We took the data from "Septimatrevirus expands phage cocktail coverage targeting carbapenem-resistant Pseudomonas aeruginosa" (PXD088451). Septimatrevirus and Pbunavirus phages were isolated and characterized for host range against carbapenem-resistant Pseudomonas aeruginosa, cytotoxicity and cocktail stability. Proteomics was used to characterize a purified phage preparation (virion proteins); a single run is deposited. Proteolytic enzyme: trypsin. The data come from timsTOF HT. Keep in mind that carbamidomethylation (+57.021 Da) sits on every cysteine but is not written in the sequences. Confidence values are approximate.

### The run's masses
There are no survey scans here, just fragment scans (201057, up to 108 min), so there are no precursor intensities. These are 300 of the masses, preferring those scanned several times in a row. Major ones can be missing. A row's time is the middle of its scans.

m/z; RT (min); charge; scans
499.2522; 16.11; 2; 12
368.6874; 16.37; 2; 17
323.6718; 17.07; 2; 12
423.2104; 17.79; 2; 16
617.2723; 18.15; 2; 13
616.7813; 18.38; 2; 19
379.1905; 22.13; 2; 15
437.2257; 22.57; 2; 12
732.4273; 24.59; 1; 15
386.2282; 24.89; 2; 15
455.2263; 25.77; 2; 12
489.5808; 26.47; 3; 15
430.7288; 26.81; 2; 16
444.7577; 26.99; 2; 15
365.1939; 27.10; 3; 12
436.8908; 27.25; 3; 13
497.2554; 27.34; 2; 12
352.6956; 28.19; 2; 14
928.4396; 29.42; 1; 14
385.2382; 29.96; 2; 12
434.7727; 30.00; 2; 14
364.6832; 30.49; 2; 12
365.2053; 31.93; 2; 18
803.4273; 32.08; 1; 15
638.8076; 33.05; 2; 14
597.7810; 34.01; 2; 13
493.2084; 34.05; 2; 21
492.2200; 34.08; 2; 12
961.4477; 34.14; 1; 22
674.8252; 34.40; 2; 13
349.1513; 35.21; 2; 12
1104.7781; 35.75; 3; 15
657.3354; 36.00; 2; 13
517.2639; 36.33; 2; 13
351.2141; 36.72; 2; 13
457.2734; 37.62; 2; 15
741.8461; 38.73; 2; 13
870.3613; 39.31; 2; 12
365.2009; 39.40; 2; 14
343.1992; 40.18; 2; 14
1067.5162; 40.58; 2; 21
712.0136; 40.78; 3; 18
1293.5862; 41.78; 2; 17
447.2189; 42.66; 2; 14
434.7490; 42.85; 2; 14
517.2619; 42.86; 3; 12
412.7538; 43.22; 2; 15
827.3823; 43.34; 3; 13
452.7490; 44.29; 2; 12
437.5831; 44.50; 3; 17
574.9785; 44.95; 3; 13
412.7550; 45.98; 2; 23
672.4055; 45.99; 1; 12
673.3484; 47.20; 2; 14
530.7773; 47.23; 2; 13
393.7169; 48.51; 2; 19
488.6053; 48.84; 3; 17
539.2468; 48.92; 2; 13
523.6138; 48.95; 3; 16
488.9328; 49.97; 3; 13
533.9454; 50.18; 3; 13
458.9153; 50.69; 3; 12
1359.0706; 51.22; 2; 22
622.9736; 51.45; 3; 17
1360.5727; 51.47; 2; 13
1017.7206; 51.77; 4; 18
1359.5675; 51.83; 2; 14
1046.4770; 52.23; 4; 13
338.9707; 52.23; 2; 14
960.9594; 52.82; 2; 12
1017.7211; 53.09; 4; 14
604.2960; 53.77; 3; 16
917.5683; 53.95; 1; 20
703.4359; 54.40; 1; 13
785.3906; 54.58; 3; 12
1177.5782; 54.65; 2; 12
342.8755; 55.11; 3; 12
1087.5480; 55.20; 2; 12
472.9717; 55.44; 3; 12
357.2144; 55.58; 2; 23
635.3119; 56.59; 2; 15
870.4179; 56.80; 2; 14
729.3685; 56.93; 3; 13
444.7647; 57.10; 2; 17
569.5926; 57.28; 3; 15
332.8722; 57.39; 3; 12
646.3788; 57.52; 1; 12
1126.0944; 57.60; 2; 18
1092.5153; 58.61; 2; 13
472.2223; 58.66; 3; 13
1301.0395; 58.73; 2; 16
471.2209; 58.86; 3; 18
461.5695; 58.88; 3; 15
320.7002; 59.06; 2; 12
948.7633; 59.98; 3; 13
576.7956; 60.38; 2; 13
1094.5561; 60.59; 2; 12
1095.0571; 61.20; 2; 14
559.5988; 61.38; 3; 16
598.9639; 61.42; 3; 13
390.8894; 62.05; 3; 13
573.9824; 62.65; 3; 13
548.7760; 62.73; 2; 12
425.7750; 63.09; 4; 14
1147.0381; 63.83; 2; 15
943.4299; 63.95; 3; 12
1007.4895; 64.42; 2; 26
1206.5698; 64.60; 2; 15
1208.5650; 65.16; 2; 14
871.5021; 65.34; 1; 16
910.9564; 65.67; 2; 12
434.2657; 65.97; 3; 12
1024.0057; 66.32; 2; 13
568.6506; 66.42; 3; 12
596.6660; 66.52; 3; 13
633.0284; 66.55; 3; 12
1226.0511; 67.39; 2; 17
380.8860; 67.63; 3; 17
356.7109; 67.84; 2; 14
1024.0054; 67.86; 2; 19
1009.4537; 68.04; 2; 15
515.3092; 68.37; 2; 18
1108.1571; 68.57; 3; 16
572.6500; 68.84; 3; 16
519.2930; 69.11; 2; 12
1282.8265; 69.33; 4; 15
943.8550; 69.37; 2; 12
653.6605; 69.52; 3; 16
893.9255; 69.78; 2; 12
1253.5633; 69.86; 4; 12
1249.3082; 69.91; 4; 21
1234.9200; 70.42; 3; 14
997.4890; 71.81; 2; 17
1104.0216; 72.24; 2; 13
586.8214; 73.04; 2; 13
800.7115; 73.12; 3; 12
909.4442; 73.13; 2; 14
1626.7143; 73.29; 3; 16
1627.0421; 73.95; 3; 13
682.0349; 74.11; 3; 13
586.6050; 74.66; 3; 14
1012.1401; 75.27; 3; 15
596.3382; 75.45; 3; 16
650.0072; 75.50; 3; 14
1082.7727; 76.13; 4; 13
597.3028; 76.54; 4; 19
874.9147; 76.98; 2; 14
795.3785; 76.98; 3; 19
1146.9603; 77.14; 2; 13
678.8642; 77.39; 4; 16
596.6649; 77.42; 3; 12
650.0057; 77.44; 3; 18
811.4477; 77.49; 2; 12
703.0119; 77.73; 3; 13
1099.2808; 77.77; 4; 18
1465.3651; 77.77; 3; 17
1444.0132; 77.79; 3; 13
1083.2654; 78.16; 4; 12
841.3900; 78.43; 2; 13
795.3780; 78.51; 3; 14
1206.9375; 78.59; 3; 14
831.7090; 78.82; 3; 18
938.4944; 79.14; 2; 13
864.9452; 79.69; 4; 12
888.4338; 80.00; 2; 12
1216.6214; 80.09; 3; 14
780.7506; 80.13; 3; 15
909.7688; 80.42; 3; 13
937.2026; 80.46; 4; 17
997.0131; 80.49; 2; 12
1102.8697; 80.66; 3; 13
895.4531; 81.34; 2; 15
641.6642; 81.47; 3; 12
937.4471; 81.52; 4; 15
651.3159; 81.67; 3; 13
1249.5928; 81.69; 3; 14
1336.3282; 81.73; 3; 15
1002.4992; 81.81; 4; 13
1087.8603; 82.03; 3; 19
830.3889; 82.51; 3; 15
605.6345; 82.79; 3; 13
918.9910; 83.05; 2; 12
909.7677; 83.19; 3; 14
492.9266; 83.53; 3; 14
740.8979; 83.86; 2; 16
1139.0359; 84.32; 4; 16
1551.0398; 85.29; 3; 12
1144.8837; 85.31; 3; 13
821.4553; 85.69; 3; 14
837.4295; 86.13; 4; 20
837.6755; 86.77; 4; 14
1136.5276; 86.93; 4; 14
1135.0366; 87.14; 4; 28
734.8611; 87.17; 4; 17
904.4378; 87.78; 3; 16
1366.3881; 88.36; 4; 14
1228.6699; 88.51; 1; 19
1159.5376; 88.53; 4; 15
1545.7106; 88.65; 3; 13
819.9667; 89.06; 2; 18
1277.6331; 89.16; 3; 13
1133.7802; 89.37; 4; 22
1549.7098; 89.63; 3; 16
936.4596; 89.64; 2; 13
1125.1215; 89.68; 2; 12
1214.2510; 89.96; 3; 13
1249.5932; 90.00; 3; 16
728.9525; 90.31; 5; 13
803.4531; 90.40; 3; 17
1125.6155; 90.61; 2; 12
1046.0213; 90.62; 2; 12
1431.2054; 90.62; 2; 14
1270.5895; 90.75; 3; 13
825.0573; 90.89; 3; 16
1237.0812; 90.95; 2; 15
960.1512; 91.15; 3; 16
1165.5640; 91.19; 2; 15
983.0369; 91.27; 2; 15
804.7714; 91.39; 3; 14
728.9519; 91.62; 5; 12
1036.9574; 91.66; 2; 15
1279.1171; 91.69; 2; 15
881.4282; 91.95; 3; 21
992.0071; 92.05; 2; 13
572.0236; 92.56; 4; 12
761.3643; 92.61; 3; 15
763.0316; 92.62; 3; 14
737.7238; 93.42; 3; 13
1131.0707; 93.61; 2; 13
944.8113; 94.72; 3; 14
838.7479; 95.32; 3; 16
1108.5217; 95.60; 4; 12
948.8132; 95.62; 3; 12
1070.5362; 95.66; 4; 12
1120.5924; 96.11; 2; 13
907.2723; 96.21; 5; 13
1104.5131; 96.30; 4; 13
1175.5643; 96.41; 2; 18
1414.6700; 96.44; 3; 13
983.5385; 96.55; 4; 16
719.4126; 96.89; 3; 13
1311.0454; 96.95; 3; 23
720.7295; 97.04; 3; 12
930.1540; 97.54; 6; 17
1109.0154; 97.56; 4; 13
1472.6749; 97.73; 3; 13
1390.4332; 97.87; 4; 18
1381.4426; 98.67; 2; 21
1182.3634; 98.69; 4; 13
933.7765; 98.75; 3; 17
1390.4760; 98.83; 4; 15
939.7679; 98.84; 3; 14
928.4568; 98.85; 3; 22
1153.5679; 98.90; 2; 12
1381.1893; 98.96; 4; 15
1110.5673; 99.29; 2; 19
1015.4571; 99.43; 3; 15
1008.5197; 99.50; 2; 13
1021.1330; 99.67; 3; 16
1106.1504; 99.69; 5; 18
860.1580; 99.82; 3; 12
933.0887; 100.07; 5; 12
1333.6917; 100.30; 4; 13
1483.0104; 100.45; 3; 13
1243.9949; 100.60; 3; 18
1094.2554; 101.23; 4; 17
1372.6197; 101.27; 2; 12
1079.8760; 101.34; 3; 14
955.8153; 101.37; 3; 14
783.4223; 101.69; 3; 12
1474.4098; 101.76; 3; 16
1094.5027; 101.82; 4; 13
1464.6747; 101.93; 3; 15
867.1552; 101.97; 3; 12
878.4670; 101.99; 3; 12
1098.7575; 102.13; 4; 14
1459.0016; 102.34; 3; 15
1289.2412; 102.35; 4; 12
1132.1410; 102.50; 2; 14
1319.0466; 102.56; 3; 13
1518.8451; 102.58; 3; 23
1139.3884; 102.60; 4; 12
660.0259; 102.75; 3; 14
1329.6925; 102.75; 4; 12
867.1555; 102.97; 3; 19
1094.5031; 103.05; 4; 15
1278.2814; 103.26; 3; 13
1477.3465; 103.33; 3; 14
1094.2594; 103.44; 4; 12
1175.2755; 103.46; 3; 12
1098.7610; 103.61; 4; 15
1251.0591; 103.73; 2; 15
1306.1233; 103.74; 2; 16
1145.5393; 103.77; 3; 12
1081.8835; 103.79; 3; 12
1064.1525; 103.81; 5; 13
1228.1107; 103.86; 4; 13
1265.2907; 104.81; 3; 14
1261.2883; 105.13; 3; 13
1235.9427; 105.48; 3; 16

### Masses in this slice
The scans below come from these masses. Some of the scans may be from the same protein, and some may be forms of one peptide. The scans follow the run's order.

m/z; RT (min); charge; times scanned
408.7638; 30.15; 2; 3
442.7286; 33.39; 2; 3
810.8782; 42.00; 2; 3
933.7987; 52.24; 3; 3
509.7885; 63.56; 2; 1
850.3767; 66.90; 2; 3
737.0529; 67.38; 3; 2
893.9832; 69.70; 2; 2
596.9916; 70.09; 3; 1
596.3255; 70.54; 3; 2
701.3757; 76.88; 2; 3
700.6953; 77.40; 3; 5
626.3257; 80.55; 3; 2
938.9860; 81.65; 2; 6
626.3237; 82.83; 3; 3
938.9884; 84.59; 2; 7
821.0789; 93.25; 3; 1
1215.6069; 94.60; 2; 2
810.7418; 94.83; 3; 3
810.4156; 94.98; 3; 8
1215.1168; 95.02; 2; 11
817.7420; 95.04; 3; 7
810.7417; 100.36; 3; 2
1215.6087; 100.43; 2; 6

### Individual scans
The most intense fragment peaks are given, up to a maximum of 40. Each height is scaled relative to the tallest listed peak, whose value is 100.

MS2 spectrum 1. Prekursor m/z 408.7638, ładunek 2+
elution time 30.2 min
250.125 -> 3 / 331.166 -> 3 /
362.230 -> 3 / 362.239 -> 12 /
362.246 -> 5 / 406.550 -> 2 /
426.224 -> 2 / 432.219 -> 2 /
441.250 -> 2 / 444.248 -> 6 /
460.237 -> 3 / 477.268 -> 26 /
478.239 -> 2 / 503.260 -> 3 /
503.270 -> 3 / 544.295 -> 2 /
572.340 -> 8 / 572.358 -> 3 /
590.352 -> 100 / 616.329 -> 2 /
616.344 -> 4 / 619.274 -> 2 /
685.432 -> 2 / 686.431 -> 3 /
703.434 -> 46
Match: IILPFTL - possible, 50%
Ions assigned:
* 477.268 = y4
* 572.340 = y5-H2O
* 590.352 = y5
* 685.432 = b6
* 703.434 = y6

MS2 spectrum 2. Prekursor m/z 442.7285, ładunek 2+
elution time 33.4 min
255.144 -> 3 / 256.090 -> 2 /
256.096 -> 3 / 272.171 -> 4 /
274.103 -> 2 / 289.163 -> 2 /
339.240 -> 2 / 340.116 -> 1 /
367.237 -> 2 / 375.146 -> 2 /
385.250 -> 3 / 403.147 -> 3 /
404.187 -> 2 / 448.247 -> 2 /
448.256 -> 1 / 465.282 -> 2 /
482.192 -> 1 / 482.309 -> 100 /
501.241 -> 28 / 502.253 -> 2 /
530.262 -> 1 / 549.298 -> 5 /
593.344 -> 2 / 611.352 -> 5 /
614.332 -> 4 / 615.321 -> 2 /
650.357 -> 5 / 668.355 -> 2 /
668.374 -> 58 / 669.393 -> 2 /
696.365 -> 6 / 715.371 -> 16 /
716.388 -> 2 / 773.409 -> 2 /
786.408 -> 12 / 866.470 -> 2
Match: DTGEPLPR - confident, 99%
Ions assigned:
* 255.144 = y2-NH3
* 256.090 = b3-H2O
* 272.171 = y2
* 274.103 = b3
* 403.147 = b4
* 465.282 = y4-NH3
* 482.192 = b5-H2O
* 482.309 = y4
* 593.344 = y5-H2O
* 611.352 = y5
* 650.357 = y6-H2O
* 668.374 = y6

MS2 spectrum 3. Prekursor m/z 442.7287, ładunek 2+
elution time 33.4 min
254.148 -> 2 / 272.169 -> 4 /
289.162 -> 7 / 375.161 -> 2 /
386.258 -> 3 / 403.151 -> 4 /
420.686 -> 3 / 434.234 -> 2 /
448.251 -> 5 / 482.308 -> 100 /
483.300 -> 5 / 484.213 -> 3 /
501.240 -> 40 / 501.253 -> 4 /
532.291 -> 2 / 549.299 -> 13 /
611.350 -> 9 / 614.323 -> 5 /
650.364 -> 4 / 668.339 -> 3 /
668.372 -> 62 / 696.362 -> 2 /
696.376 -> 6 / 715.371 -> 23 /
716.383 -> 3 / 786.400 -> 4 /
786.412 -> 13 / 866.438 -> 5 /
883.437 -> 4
The same precursor as scan 2 and at about the same time. Recurring here: that scan's y2, y4, y5 and y6.
Match: DTGEPLPR - confident, 99%
Ions assigned:
* 272.169 = y2
* 482.308 = y4
* 611.350 = y5
* 650.364 = y6-H2O
* 668.372 = y6

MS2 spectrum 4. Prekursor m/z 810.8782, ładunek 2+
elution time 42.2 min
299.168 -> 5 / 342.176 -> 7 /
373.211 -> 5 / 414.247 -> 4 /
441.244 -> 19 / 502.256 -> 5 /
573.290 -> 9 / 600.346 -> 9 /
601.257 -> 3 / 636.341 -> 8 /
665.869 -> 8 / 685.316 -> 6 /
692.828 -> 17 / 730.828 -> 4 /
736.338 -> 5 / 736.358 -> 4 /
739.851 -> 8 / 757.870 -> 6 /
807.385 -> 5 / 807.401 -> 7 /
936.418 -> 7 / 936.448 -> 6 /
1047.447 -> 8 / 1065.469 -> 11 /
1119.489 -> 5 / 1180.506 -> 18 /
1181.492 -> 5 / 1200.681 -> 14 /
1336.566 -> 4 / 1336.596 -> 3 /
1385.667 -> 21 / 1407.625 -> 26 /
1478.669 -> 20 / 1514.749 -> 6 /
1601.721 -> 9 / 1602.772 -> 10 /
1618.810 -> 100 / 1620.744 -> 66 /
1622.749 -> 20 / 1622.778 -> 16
Match: AAAAGVDEEAYAEEPK - confident, 99%
Ions assigned:
* 342.176 = b5
* 373.211 = y3
* 441.244 = b6
* 502.256 = y4
* 573.290 = y5
* 685.316 = b8
* 730.828 = y14-H2O++
* 736.358 = y6
* 807.385 = y7
* 936.418 = y8
* 1047.447 = y9-H2O
* 1065.469 = y9
* 1119.489 = b12
* 1180.506 = y10
* 1336.596 = y12
* 1407.625 = y13
* 1478.669 = y14
* 1620.744 = precursor

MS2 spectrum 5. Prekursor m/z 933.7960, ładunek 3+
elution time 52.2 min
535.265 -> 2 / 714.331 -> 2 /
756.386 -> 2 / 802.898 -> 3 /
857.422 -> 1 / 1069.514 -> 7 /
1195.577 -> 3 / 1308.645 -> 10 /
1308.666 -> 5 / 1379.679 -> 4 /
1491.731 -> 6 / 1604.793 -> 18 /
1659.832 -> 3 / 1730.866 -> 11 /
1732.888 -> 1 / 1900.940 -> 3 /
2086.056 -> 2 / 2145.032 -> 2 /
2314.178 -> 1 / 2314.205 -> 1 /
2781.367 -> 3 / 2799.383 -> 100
Match: GNWENIGKPAQPQAPAAPSETPPAADGK - probable, 90%
Ions assigned:
* 535.265 = y11++
* 756.386 = y8
* 802.898 = y17++
* 857.422 = b17-NH3++
* 1069.514 = y11
* 1195.577 = b11
* 1308.645 = y14
* 1379.679 = y15
* 1491.731 = b14
* 1604.793 = y17
* 1659.832 = b16
* 1730.866 = b17
* 1900.940 = y20
* 2086.056 = y22
* 2145.032 = b21
* 2799.383 = precursor

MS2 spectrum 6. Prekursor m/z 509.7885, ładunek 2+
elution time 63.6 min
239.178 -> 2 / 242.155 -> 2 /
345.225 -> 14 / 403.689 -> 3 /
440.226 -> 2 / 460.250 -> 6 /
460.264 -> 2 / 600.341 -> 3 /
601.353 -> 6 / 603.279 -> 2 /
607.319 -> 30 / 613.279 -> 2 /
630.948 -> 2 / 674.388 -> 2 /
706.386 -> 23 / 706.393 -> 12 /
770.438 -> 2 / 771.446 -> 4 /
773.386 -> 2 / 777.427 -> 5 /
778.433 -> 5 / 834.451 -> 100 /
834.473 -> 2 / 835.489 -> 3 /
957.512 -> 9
Match: AIGAVFDGIR - confident, 99%
Ions assigned:
* 345.225 = y3
* 460.250 = y4
* 607.319 = y5
* 706.386 = y6
* 777.427 = y7
* 834.451 = y8

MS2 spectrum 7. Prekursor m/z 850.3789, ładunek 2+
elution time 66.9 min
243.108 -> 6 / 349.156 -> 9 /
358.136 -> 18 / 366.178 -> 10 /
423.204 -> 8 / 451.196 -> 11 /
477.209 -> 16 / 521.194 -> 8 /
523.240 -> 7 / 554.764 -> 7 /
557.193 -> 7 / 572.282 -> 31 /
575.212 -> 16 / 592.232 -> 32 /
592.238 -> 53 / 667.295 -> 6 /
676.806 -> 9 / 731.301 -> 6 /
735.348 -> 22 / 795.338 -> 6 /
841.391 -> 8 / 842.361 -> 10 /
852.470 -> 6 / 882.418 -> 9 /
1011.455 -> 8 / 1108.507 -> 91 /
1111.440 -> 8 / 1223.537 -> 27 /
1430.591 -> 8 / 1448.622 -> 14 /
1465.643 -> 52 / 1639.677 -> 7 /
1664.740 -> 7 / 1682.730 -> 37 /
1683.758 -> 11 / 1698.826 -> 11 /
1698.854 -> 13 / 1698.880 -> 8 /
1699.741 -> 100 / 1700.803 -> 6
Match: AYNQDPEFYSFYR - confident, 99%
Ions assigned:
* 243.108 = internal NQ
* 349.156 = b3
* 358.136 = internal NQD
* 477.209 = b4
* 554.764 = y8++
* 572.282 = y4
* 575.212 = b5-NH3
* 592.238 = b5
* 667.295 = y10-H2O++
* 735.348 = y5
* 882.418 = y6
* 1011.455 = y7
* 1108.507 = y8
* 1111.440 = b9-NH3
* 1223.537 = y9
* 1448.622 = y11-NH3
* 1465.643 = y11
* 1699.741 = precursor

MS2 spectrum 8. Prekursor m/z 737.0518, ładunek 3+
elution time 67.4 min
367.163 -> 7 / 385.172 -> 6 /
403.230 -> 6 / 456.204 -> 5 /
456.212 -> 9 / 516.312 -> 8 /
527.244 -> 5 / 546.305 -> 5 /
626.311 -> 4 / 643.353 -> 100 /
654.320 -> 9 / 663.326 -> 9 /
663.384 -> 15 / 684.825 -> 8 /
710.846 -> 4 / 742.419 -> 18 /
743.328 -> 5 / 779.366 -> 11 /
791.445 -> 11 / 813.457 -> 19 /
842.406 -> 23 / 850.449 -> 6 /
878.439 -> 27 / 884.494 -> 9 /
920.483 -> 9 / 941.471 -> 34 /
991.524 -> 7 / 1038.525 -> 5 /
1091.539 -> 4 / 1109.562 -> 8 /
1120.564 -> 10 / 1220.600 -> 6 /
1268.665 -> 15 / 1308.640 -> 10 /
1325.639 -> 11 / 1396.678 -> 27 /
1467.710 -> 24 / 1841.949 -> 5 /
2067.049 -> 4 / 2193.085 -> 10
Match: DEHTFIVVPASEAAVPATQAR - confident, 99%
Ions assigned:
* 385.172 = internal PASE
* 456.212 = internal PASEA
* 527.244 = internal PASEAA
* 546.305 = y5
* 643.353 = y6
* 654.320 = b12-H2O++
* 663.326 = b12++
* 742.419 = y7
* 813.457 = y8
* 842.406 = b7
* 884.494 = y9
* 941.471 = b8
* 1038.525 = b9
* 1109.562 = b10
* 1268.665 = y13
* 1325.639 = b12
* 1396.678 = b13
* 1467.710 = b14
Likely interfering peptide: LGEHNIDVLEGNEQFINAAK [z=3] - y4 403.230, y5 516.312, y6 663.384, b7 779.366, y7 791.445, b8 878.439, y8 920.483, b9 991.524, b10 1120.564

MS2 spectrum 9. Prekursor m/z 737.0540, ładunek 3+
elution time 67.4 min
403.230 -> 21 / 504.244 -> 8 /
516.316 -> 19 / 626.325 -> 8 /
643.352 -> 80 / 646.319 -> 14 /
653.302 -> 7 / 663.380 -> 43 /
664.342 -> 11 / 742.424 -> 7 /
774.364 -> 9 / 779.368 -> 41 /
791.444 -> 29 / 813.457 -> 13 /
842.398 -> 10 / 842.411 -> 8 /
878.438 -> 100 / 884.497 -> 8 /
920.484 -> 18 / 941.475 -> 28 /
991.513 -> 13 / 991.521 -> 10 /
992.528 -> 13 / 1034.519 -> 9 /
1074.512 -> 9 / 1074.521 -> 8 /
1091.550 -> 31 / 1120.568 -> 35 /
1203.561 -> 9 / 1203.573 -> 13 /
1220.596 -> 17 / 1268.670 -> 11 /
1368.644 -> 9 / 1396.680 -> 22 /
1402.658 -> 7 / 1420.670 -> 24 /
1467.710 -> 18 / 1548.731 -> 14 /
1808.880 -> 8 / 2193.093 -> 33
The same precursor as scan 8 and at about the same time. Shared peaks include that scan's b8, b13, b14, y6, y7, y8, y9 and y13.
Match: DEHTFIVVPASEAAVPATQAR - probable, 90%
Ions assigned:
* 626.325 = y6-NH3
* 643.352 = y6
* 742.424 = y7
* 813.457 = y8
* 842.398 = b7
* 884.497 = y9
* 941.475 = b8
* 1091.550 = b10-H2O
* 1268.670 = y13
* 1396.680 = b13
* 1467.710 = b14
Likely interfering peptide: LGEHNIDVLEGNEQFINAAK [z=3] - y4 403.230, y5 516.316, y6 663.380, b6 664.342, b7 779.368, y7 791.444, b8 878.438, y8 920.484, b9 991.521, b10 1120.568, y11 1220.596, b13 1420.670, b14 1548.731, b16 1808.880

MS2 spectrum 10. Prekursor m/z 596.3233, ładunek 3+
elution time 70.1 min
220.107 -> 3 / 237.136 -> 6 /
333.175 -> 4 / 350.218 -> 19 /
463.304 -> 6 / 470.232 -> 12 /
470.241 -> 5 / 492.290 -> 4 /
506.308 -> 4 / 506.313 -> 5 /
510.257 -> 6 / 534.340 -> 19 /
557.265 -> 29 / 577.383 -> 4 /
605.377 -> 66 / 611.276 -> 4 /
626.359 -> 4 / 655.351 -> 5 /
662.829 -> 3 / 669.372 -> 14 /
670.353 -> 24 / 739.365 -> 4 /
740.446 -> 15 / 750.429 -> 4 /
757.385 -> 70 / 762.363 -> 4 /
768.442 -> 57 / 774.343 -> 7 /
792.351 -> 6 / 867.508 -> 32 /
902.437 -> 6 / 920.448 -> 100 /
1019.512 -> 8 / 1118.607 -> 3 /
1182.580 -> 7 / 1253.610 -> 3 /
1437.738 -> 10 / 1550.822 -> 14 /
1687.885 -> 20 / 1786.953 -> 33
Match: VHLLAAYVYSLSHGEK - confident, 99%
Ions assigned:
* 237.136 = b2
* 333.175 = y3
* 350.218 = b3
* 463.304 = b4
* 470.232 = y4
* 510.257 = y9++
* 534.340 = b5
* 557.265 = y5
* 577.383 = a6
* 605.377 = b6
* 662.829 = y12++
* 670.353 = y6
* 739.365 = y7-H2O
* 740.446 = a7
* 750.429 = b7-H2O
* 757.385 = y7
* 768.442 = b7
* 867.508 = b8
* 902.437 = y8-H2O
* 920.448 = y8
* 1019.512 = y9
* 1182.580 = y10
* 1253.610 = y11
* 1437.738 = y13
* 1550.822 = y14
* 1687.885 = y15
* 1786.953 = precursor

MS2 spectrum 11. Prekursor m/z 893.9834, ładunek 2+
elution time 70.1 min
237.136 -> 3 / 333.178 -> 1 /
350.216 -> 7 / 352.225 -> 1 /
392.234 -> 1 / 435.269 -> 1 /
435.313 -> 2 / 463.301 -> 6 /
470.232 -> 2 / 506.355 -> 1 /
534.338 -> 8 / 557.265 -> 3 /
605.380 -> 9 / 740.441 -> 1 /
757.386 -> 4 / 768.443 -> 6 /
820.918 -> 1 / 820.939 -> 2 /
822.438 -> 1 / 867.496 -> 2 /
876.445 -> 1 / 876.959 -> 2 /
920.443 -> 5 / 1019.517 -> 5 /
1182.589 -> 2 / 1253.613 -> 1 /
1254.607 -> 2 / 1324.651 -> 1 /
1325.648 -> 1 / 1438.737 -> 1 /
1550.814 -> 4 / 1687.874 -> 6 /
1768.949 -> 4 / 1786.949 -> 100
Same neutral mass as scan 10, at another charge and at about the same time. Recurring here: that scan's y5, y7, y8, y9, y10, y11, y14 and y15.
Match: VHLLAAYVYSLSHGEK - confident, 99%
Ions assigned:
* 237.136 = b2
* 333.178 = y3
* 350.216 = b3
* 435.269 = internal HLLA
* 463.301 = b4
* 470.232 = y4
* 534.338 = b5
* 557.265 = y5
* 605.380 = b6
* 740.441 = a7
* 757.386 = y7
* 768.443 = b7
* 820.918 = b15++
* 867.496 = b8
* 920.443 = y8
* 1019.517 = y9
* 1182.589 = y10
* 1253.613 = y11
* 1254.607 = y11 isotope
* 1324.651 = y12
* 1325.648 = y12 isotope
* 1550.814 = y14
* 1687.874 = y15
* 1786.949 = precursor

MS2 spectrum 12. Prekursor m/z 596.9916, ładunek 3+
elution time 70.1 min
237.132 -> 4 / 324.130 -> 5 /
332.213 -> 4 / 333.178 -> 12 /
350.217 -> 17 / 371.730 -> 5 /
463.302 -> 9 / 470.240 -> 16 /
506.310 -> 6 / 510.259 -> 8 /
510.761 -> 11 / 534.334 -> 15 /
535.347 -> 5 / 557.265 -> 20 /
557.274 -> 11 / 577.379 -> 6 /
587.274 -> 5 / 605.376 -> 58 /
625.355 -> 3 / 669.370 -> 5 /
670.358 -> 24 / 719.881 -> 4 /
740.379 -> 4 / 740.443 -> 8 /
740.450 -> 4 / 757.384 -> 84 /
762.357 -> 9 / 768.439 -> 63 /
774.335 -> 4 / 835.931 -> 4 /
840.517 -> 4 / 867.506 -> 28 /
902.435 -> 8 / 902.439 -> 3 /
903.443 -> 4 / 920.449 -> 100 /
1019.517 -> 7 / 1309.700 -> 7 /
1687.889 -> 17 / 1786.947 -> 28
Match: VHLLAAYVYSLSHGEK at M+2 - confident, 99%
Ions assigned:
* 237.132 = b2
* 324.130 = internal HGE
* 332.213 = b3-H2O
* 333.178 = y3
* 350.217 = b3
* 463.302 = b4
* 470.240 = y4
* 510.259 = y9++
* 510.761 = y9++ isotope
* 534.334 = b5
* 557.265 = y5
* 577.379 = a6
* 605.376 = b6
* 670.358 = y6
* 740.443 = a7
* 757.384 = y7
* 768.439 = b7
* 835.931 = y15-NH3++
* 867.506 = b8
* 902.435 = y8-H2O
* 903.443 = y8-H2O isotope
* 920.449 = y8
* 1019.517 = y9
* 1687.889 = y15
* 1786.947 = precursor

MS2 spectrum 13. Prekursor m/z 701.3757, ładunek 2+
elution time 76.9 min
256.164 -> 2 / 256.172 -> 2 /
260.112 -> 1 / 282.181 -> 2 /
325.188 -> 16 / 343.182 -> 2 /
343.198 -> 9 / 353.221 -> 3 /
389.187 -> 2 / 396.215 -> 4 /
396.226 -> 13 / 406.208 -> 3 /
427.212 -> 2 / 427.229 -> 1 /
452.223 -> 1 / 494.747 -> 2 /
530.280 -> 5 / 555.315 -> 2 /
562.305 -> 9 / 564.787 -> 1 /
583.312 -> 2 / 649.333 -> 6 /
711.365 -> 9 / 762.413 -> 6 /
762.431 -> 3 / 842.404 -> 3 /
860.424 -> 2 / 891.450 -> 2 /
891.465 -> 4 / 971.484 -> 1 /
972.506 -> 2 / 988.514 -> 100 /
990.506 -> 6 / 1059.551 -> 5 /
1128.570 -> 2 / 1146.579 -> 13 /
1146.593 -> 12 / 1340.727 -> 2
Match: VGVSAPPHVM(+15.99)VHR - probable, 90%
Ions assigned:
* 256.164 = b3
* 325.188 = b4-H2O
* 343.198 = b4
* 396.226 = b5-H2O
* 530.280 = y9++
* 564.787 = y10-H2O++
* 891.465 = y7
* 971.484 = y8-NH3
* 988.514 = y8
* 1059.551 = y9
* 1128.570 = y10-H2O
* 1146.579 = y10

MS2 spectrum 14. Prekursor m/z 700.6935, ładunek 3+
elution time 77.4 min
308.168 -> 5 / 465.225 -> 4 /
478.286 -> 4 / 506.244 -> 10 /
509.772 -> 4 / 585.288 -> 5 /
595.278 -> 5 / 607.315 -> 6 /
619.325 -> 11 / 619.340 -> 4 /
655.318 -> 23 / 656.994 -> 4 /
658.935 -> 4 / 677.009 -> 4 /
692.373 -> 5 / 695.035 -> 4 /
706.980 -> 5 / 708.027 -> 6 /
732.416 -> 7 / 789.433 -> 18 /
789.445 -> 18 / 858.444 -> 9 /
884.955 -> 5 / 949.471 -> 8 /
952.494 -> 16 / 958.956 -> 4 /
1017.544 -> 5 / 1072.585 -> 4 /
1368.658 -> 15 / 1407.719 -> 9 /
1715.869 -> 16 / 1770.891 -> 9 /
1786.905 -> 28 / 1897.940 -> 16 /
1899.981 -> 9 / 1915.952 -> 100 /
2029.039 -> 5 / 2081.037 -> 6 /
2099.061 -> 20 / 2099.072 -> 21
Match: ALEAGIHVPEMYGIIETEK - confident, 99%
Ions assigned:
* 506.244 = y4
* 619.325 = y5
* 655.318 = y11++
* 692.373 = b7
* 732.416 = y6
* 789.433 = y7
* 858.444 = y15++
* 884.955 = y16-H2O++
* 949.471 = y17-H2O++
* 952.494 = y8
* 1017.544 = b10
* 1368.658 = b13
* 1715.869 = y15
* 1786.905 = y16
* 1897.940 = y17-H2O
* 1915.952 = y17
* 2029.039 = y18

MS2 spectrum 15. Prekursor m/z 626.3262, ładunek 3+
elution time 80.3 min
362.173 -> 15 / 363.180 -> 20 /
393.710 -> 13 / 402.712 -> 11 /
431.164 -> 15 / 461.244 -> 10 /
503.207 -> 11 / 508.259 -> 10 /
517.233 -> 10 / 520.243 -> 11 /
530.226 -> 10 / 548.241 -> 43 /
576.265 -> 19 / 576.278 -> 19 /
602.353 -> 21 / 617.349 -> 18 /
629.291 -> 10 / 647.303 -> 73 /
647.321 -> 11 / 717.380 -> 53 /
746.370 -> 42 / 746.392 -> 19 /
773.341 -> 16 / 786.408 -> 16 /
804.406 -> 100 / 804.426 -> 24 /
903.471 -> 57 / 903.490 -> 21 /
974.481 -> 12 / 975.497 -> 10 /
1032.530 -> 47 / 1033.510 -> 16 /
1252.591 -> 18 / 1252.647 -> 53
Match: VADDFVVVEVSDNVELK - confident, 99%
Ions assigned:
* 362.173 = internal DFV
* 393.710 = y7-H2O++
* 402.712 = y7++
* 508.259 = y9-NH3++
* 520.243 = a5
* 530.226 = b5-H2O
* 548.241 = b5
* 602.353 = y5
* 629.291 = b6-H2O
* 647.303 = b6
* 717.380 = y6
* 746.370 = b7
* 786.408 = y7-H2O
* 804.406 = y7
* 903.471 = y8
* 974.481 = b9
* 1032.530 = y9

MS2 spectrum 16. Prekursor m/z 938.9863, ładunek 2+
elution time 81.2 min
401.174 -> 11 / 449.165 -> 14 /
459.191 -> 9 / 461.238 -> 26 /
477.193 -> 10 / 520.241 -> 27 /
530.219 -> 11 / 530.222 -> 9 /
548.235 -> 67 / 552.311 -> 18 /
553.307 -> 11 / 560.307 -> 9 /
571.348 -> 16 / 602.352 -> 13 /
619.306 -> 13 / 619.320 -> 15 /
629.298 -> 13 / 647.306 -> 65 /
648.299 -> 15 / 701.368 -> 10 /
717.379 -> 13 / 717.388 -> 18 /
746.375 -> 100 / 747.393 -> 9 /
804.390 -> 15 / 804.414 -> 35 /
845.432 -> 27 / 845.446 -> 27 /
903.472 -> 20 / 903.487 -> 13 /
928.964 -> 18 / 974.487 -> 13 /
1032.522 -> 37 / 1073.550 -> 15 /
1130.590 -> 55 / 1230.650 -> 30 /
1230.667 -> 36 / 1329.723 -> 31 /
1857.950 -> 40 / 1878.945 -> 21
The same neutral mass as scan 15, in a different charge state. The peaks in common include scan 15's b6, b7, b9, y5, y6, y7, y8 and y9.
Match: VADDFVVVEVSDNVELK - confident, 99%
Ions assigned:
* 401.174 = b4
* 449.165 = internal ADDF
* 461.238 = internal DFVV
* 520.241 = a5
* 530.222 = b5-H2O
* 548.235 = b5
* 602.352 = y5
* 619.306 = a6
* 629.298 = b6-H2O
* 647.306 = b6
* 717.379 = y6
* 746.375 = b7
* 804.414 = y7
* 845.446 = b8
* 903.472 = y8
* 974.487 = b9
* 1032.522 = y9
* 1073.550 = b10
* 1230.650 = y11
* 1329.723 = y12

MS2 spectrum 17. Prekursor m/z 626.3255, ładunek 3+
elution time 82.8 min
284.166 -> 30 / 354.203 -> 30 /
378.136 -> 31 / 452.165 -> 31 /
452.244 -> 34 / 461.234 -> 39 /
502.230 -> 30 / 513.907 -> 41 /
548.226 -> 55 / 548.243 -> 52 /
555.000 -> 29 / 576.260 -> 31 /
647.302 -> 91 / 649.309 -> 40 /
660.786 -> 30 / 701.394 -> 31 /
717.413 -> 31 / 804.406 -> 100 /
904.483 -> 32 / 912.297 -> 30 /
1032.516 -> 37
Same precursor as scan 15, but 2 min later. Shared peaks include scan 15's b5, b6, y7 and y9.
Match: VADDFVVVEVSDNVELK - probable, 90%
Ions assigned:
* 452.244 = y8++
* 548.243 = b5
* 647.302 = b6
* 804.406 = y7
* 1032.516 = y9

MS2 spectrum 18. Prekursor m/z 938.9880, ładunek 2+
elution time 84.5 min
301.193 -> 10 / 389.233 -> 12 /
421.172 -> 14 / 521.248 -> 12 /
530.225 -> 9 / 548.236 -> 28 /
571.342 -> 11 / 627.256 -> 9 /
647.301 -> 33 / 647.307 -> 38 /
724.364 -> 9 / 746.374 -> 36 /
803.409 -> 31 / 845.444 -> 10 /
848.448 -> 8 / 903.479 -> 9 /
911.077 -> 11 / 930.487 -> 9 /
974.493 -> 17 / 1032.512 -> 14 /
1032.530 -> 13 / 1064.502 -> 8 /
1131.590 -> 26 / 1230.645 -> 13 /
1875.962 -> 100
Same precursor as scan 16, but 3 min later. Shared peaks include scan 16's b5, b6, b7, b8, b9, y8, y9 and y11.
Match: VADDFVVVEVSDNVELK - probable, 90%
Ions assigned:
* 389.233 = y3
* 530.225 = b5-H2O
* 548.236 = b5
* 647.301 = b6
* 746.374 = b7
* 845.444 = b8
* 903.479 = y8
* 974.493 = b9
* 1032.530 = y9
* 1131.590 = y10
* 1230.645 = y11

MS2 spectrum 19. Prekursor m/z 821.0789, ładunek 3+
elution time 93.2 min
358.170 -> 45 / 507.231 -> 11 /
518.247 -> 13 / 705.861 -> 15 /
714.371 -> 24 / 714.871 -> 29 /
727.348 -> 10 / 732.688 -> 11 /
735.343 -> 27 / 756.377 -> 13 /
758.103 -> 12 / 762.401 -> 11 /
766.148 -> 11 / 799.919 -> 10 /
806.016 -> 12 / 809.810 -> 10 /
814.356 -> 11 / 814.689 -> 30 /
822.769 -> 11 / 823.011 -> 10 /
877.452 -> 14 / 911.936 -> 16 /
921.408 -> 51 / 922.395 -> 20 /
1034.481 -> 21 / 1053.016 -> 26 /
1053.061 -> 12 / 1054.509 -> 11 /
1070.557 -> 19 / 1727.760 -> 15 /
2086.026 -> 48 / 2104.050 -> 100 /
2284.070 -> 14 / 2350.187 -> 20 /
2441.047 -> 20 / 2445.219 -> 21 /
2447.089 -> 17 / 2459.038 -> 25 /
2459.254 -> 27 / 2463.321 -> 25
Match: NSGVPALGQALGFNTIGEDLNW(+31.99)R - possible, 40%
Ions assigned:
* 358.170 = b4
* 507.231 = y3
* 727.348 = y12++
* 735.343 = y5
* 877.452 = b10-H2O
* 911.936 = y16++
* 921.408 = y7
* 1034.481 = y8
* 2086.026 = y19-H2O
* 2104.050 = y19

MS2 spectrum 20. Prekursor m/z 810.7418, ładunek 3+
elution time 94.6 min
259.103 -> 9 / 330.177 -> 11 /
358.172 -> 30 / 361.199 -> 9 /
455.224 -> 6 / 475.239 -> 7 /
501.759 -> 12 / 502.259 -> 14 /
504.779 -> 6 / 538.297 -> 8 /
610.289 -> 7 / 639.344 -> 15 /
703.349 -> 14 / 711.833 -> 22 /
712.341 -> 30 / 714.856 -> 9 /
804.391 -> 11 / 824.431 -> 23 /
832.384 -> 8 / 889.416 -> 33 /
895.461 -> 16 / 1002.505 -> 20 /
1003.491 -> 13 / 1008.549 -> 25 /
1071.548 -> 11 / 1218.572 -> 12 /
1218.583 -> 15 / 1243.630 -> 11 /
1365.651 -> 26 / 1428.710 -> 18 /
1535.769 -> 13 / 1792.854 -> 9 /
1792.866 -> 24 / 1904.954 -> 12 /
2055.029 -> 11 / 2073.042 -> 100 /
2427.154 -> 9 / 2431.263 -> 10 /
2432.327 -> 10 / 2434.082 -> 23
Match: NSGVPALGQALGFN(+0.98)TIGEDLNWR - probable, 95%
Ions assigned:
* 259.103 = b3
* 330.177 = a4
* 358.172 = b4
* 361.199 = y2
* 455.224 = b5
* 475.239 = y3
* 501.759 = y8++
* 502.259 = y8++ isotope
* 538.297 = internal PALGQA
* 639.344 = b7
* 703.349 = y5
* 711.833 = y12++
* 712.341 = y12++ isotope
* 824.431 = b9
* 832.384 = y6
* 889.416 = y7
* 895.461 = b10
* 1002.505 = y8
* 1008.549 = b11
* 1218.572 = y10
* 1365.651 = y11
* 1428.710 = b15
* 1535.769 = y13
* 1904.954 = y17
* 2055.029 = y19-H2O
* 2073.042 = y19

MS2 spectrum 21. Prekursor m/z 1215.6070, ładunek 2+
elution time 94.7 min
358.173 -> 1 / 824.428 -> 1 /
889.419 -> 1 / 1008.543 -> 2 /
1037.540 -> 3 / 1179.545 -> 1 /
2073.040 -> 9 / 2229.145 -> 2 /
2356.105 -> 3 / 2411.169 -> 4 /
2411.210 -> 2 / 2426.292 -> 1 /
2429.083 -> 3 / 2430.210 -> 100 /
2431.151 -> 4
The same neutral mass as scan 20, at another charge and at about the same time. The peaks in common include scan 20's b4, b9, b11, y7 and y19.
Match: NSGVPALGQALGFN(+0.98)TIGEDLNWR - possible, 50%
Ions assigned:
* 358.173 = b4
* 824.428 = b9
* 889.419 = y7
* 1008.543 = b11
* 2073.040 = y19
* 2229.145 = y21
* 2430.210 = precursor

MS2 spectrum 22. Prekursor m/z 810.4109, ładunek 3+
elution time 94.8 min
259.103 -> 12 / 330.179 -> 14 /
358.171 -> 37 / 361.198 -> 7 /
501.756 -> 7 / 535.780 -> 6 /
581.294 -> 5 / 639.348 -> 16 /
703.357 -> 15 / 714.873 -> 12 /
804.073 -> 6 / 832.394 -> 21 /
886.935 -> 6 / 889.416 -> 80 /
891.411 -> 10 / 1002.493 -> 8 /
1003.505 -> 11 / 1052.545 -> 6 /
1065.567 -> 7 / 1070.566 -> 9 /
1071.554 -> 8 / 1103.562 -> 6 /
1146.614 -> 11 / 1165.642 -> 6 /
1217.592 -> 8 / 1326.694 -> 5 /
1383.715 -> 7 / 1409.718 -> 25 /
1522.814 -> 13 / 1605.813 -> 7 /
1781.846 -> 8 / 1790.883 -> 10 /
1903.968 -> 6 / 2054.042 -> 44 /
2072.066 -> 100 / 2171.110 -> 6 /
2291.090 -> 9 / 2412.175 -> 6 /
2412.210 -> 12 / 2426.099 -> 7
Relative to scan 20, this peptide measures about 0.99 Da lighter. Recurring here: that scan's b4, b7, y2, y5, y6, y7, y8 and y8++. Moved by the same mass: scan 20's y10 to 1217.592, y17 to 1903.968, y19 to 2072.066.
Match: NSGVPALGQALGFNTIGEDLNWR - confident, 99%
Ions assigned:
* 259.103 = b3
* 330.179 = a4
* 358.171 = b4
* 361.198 = y2
* 501.756 = y8++
* 639.348 = b7
* 703.357 = y5
* 832.394 = y6
* 886.935 = y16-H2O++
* 889.416 = y7
* 1002.493 = y8
* 1065.567 = b12
* 1103.562 = y9
* 1217.592 = y10
* 1326.694 = b14
* 1409.718 = b15-H2O
* 1522.814 = b16-H2O
* 1605.813 = y14
* 1790.883 = y16
* 1903.968 = y17
* 2054.042 = y19-H2O
* 2072.066 = y19
* 2171.110 = y20

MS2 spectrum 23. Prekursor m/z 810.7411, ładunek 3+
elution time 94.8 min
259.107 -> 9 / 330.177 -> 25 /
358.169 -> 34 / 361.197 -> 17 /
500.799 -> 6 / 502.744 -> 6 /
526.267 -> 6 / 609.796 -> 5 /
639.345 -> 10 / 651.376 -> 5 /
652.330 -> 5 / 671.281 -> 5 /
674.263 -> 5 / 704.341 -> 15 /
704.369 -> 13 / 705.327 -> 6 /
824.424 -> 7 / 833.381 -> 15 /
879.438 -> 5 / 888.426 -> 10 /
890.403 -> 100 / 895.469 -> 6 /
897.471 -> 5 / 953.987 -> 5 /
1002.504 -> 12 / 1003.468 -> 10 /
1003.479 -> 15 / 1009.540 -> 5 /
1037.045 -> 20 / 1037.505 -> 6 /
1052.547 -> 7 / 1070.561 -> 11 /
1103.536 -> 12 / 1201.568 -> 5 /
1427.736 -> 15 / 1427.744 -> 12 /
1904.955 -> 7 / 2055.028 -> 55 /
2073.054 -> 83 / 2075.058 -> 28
Same precursor as scan 20 and at about the same time. A modification may sit on another residue here, which would move the fragments between the two sites. Recurring here: that scan's b3, b4, b7, b9, b10, y2, y17 and y19.
Match: NSGVPALGQALGFNTIGEDLN(+0.98)WR - probable, 95%
Ions assigned:
* 259.107 = b3
* 330.177 = a4
* 358.169 = b4
* 361.197 = y2
* 526.267 = b6
* 609.796 = y10++
* 639.345 = b7
* 704.341 = y5
* 824.424 = b9
* 833.381 = y6
* 890.403 = y7
* 895.469 = b10
* 1003.479 = y8
* 1201.568 = y10-NH3
* 1427.736 = b15
* 1904.955 = y17
* 2055.028 = y19-H2O
* 2073.054 = y19

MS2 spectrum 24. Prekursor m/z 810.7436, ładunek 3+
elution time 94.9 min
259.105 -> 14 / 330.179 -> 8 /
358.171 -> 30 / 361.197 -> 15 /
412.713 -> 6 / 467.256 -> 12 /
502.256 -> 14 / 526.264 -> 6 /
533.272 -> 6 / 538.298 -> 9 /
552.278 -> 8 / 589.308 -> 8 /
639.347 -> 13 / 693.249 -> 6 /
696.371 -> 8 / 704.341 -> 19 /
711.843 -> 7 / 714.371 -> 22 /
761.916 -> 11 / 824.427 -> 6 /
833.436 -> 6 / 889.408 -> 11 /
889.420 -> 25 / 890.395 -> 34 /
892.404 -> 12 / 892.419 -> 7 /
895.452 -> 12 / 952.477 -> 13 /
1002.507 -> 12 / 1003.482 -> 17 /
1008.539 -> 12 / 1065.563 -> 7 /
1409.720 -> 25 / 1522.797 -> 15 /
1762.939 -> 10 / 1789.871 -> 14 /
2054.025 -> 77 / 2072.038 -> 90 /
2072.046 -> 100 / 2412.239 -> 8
The same precursor as scan 20 and at about the same time. A modification may sit on another residue here, which would move the fragments between the two sites. Recurring here: that scan's b3, b4, b7, b9, b10, b11, y2 and y12++.
Match: NSGVPALGQALGFNTIGEDLN(+0.98)WR - confident, 98%
Ions assigned:
* 259.105 = b3
* 330.179 = a4
* 358.171 = b4
* 361.197 = y2
* 526.264 = b6
* 538.298 = internal PALGQA
* 589.308 = y4
* 639.347 = b7
* 696.371 = b8
* 704.341 = y5
* 711.843 = y12++
* 824.427 = b9
* 890.395 = y7
* 895.452 = b10
* 1003.482 = y8
* 1008.539 = b11
* 1065.563 = b12
* 1409.720 = b15-H2O
* 1522.797 = b16-H2O

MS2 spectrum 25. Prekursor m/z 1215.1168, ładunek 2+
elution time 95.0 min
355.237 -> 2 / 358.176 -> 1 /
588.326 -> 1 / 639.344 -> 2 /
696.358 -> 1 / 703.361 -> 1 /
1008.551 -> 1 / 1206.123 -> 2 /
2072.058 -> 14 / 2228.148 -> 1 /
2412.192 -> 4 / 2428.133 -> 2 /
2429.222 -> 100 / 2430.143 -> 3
Same neutral mass as scan 22, in a different charge state and at about the same time. Shared peaks include scan 22's b4, b7, y5 and y19.
Match: NSGVPALGQALGFNTIGEDLNWR - probable, 90%
Ions assigned:
* 358.176 = b4
* 588.326 = y4
* 639.344 = b7
* 696.358 = b8
* 703.361 = y5
* 1008.551 = b11
* 1206.123 = precursor-H2O++
* 2072.058 = y19
* 2228.148 = y21
* 2429.222 = precursor

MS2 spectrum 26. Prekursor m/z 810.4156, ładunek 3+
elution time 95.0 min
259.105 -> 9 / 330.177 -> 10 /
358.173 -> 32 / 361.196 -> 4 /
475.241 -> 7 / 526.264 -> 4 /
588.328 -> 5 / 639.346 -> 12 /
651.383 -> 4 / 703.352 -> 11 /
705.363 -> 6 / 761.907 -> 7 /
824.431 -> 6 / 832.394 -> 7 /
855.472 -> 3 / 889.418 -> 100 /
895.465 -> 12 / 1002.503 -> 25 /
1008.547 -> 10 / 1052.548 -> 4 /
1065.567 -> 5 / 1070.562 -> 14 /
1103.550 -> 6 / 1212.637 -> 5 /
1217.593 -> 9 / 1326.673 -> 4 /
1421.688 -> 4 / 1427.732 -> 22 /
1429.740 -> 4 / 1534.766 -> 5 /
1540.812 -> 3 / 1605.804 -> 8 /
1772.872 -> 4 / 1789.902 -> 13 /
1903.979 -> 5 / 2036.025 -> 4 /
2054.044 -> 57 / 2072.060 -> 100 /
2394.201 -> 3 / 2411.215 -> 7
The same neutral mass as scan 25, at another charge and at about the same time. Recurring here: that scan's b4, b7, b11, y4, y5 and y19.
Match: NSGVPALGQALGFNTIGEDLNWR - confident, 99%
Ions assigned:
* 259.105 = b3
* 330.177 = a4
* 358.173 = b4
* 361.196 = y2
* 475.241 = y3
* 526.264 = b6
* 588.328 = y4
* 639.346 = b7
* 703.352 = y5
* 824.431 = b9
* 832.394 = y6
* 889.418 = y7
* 895.465 = b10
* 1002.503 = y8
* 1008.547 = b11
* 1065.567 = b12
* 1103.550 = y9
* 1212.637 = b13
* 1217.593 = y10
* 1326.673 = b14
* 1421.688 = y12
* 1427.732 = b15
* 1534.766 = y13
* 1540.812 = b16
* 1605.804 = y14
* 1772.872 = y16-H2O
* 1903.979 = y17
* 2054.044 = y19-H2O
* 2072.060 = y19

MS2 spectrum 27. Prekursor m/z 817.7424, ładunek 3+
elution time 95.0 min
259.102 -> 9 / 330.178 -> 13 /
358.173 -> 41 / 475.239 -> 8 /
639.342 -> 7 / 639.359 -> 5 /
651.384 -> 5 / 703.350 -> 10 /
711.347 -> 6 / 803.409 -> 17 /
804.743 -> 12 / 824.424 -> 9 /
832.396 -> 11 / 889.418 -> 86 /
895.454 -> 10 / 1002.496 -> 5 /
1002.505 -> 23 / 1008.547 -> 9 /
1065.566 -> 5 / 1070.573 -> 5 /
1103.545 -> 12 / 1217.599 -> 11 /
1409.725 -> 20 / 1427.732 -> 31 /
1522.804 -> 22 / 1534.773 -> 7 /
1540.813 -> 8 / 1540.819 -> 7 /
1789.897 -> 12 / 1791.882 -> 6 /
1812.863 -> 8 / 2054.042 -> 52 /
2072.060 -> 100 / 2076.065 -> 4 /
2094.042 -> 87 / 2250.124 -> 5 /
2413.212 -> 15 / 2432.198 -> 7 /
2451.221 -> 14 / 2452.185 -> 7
Match: none found

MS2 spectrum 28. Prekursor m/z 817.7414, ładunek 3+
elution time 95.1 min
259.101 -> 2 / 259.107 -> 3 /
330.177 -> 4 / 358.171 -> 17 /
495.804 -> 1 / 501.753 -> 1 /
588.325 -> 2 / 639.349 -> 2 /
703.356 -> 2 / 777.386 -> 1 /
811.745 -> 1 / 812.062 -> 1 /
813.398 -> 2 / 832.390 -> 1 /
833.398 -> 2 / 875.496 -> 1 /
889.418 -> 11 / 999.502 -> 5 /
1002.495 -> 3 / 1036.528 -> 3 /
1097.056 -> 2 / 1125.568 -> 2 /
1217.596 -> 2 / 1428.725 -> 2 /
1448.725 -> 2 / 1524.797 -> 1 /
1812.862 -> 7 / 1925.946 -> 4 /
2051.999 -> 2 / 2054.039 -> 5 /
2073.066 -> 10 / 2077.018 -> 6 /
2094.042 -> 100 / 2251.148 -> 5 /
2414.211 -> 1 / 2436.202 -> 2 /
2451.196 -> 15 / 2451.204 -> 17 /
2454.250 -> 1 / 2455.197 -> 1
Match: unknown

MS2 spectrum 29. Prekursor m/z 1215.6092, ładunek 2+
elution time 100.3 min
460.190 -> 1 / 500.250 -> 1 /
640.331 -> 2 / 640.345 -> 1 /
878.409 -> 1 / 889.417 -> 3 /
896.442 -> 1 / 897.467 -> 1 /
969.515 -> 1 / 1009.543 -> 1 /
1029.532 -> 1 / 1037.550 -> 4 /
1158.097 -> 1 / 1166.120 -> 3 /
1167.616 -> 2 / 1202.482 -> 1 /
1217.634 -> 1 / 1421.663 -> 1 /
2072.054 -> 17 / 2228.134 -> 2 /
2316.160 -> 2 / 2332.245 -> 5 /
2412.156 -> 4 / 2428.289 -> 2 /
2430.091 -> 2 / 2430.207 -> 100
Relative to scan 26, the neutral mass is about 0.98 Da heavier. Recurring here: that scan's y7, y12 and y19. Shifted by that mass: scan 26's b7 to 640.331, b10 to 896.442, b11 to 1009.543.
Match: N(+0.98)SGVPALGQALGFNTIGEDLNWR - probable, 85%
Ions assigned:
* 640.331 = b7
* 889.417 = y7
* 896.442 = b10
* 1009.543 = b11
* 1158.097 = y22++
* 1421.663 = y12
* 2072.054 = y19
* 2228.134 = y21
* 2430.207 = precursor

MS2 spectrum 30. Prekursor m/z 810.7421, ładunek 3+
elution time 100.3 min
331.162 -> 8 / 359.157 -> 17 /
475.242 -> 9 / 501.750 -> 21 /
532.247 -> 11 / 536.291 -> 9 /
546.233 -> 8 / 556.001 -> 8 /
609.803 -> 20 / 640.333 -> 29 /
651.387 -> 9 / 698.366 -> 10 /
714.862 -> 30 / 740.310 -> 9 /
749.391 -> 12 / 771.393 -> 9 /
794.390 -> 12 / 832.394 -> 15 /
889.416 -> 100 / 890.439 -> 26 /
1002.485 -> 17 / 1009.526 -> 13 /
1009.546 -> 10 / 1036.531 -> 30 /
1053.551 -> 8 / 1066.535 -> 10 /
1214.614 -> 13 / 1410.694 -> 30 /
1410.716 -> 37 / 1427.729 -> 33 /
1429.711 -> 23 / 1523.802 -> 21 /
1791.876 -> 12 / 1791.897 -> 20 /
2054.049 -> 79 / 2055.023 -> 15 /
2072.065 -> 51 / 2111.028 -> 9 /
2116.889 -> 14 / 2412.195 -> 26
The same neutral mass as scan 29, at another charge and at about the same time. Shared peaks include that scan's b7, b11, y7 and y19.
Match: N(+0.98)SGVPALGQALGFNTIGEDLNWR - probable, 85%
Ions assigned:
* 331.162 = a4
* 359.157 = b4
* 475.242 = y3
* 501.750 = y8++
* 640.333 = b7
* 794.390 = y14-H2O++
* 832.394 = y6
* 889.416 = y7
* 1002.485 = y8
* 1009.526 = b11
* 1036.531 = y19++
* 1066.535 = b12
* 1410.694 = b15-H2O
* 1523.802 = b16-H2O
* 2054.049 = y19-H2O
* 2055.023 = y19-NH3
* 2072.065 = y19

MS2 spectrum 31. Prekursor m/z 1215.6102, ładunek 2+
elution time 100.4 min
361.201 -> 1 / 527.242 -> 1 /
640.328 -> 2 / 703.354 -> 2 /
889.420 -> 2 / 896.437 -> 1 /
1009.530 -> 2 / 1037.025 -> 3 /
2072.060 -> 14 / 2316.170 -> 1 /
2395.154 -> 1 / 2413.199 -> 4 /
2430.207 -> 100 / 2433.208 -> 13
Same neutral mass as scan 30, in a different charge state and at about the same time. The peaks in common include scan 30's b7, b11, y7 and y19.
Match: N(+0.98)SGVPALGQALGFNTIGEDLNWR - likely, 75%
Ions assigned:
* 361.201 = y2
* 527.242 = b6
* 640.328 = b7
* 703.354 = y5
* 889.420 = y7
* 896.437 = b10
* 1009.530 = b11
* 2072.060 = y19
* 2430.207 = precursor

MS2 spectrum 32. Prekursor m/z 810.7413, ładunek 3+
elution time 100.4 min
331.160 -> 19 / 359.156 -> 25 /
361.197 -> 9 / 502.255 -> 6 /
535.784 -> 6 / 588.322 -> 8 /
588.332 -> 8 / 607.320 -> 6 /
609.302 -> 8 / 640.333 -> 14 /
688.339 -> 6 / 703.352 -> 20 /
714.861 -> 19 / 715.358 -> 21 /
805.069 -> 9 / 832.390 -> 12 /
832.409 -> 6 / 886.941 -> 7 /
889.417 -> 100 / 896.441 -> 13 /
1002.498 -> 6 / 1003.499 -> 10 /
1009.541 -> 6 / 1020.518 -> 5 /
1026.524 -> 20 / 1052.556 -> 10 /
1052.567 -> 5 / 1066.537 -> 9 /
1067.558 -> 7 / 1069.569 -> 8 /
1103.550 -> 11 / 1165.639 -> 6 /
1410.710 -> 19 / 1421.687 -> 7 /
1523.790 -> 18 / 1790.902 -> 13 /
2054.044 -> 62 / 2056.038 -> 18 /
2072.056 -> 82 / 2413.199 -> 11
The same precursor as scan 20, but 6 min later. A modification may sit on another residue here, which would move the fragments between the two sites. Recurring here: scan 20's y2, y5, y6, y7 and y8.
Match: N(+0.98)SGVPALGQALGFNTIGEDLNWR - probable, 95%
Ions assigned:
* 331.160 = a4
* 359.156 = b4
* 361.197 = y2
* 588.322 = y4
* 609.302 = y10++
* 640.333 = b7
* 703.352 = y5
* 805.069 = precursor-NH3+++
* 832.390 = y6
* 886.941 = y16-H2O++
* 889.417 = y7
* 896.441 = b10
* 1002.498 = y8
* 1009.541 = b11
* 1066.537 = b12
* 1103.550 = y9
* 1410.710 = b15-H2O
* 1421.687 = y12
* 1523.790 = b16-H2O
* 1790.902 = y16
* 2054.044 = y19-H2O
* 2072.056 = y19

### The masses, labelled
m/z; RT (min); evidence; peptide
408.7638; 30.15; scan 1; IILPFTL (only a guess)
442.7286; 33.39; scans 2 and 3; DTGEPLPR
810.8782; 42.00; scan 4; AAAAGVDEEAYAEEPK
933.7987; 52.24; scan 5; GNWENIGKPAQPQAPAAPSETPPAADGK
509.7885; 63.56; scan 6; AIGAVFDGIR
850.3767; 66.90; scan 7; AYNQDPEFYSFYR
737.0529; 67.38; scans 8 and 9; DEHTFIVVPASEAAVPATQAR
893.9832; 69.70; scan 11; VHLLAAYVYSLSHGEK
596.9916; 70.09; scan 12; VHLLAAYVYSLSHGEK at M+2
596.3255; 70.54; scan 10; VHLLAAYVYSLSHGEK
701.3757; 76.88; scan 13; VGVSAPPHVM(+15.99)VHR
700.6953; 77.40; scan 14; ALEAGIHVPEMYGIIETEK
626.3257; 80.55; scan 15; VADDFVVVEVSDNVELK
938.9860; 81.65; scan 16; VADDFVVVEVSDNVELK
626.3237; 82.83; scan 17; VADDFVVVEVSDNVELK
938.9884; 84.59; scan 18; VADDFVVVEVSDNVELK
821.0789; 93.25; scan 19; NSGVPALGQALGFNTIGEDLNW(+31.99)R (only a guess)
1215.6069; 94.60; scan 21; NSGVPALGQALGFN(+0.98)TIGEDLNWR (uncertain)
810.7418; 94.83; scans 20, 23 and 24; NSGVPALGQALGFNTIGEDLN(+0.98)WR
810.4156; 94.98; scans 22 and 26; NSGVPALGQALGFNTIGEDLNWR
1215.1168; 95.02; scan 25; NSGVPALGQALGFNTIGEDLNWR
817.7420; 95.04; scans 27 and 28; not assigned
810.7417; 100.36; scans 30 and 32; N(+0.98)SGVPALGQALGFNTIGEDLNWR
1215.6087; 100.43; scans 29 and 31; N(+0.98)SGVPALGQALGFNTIGEDLNWR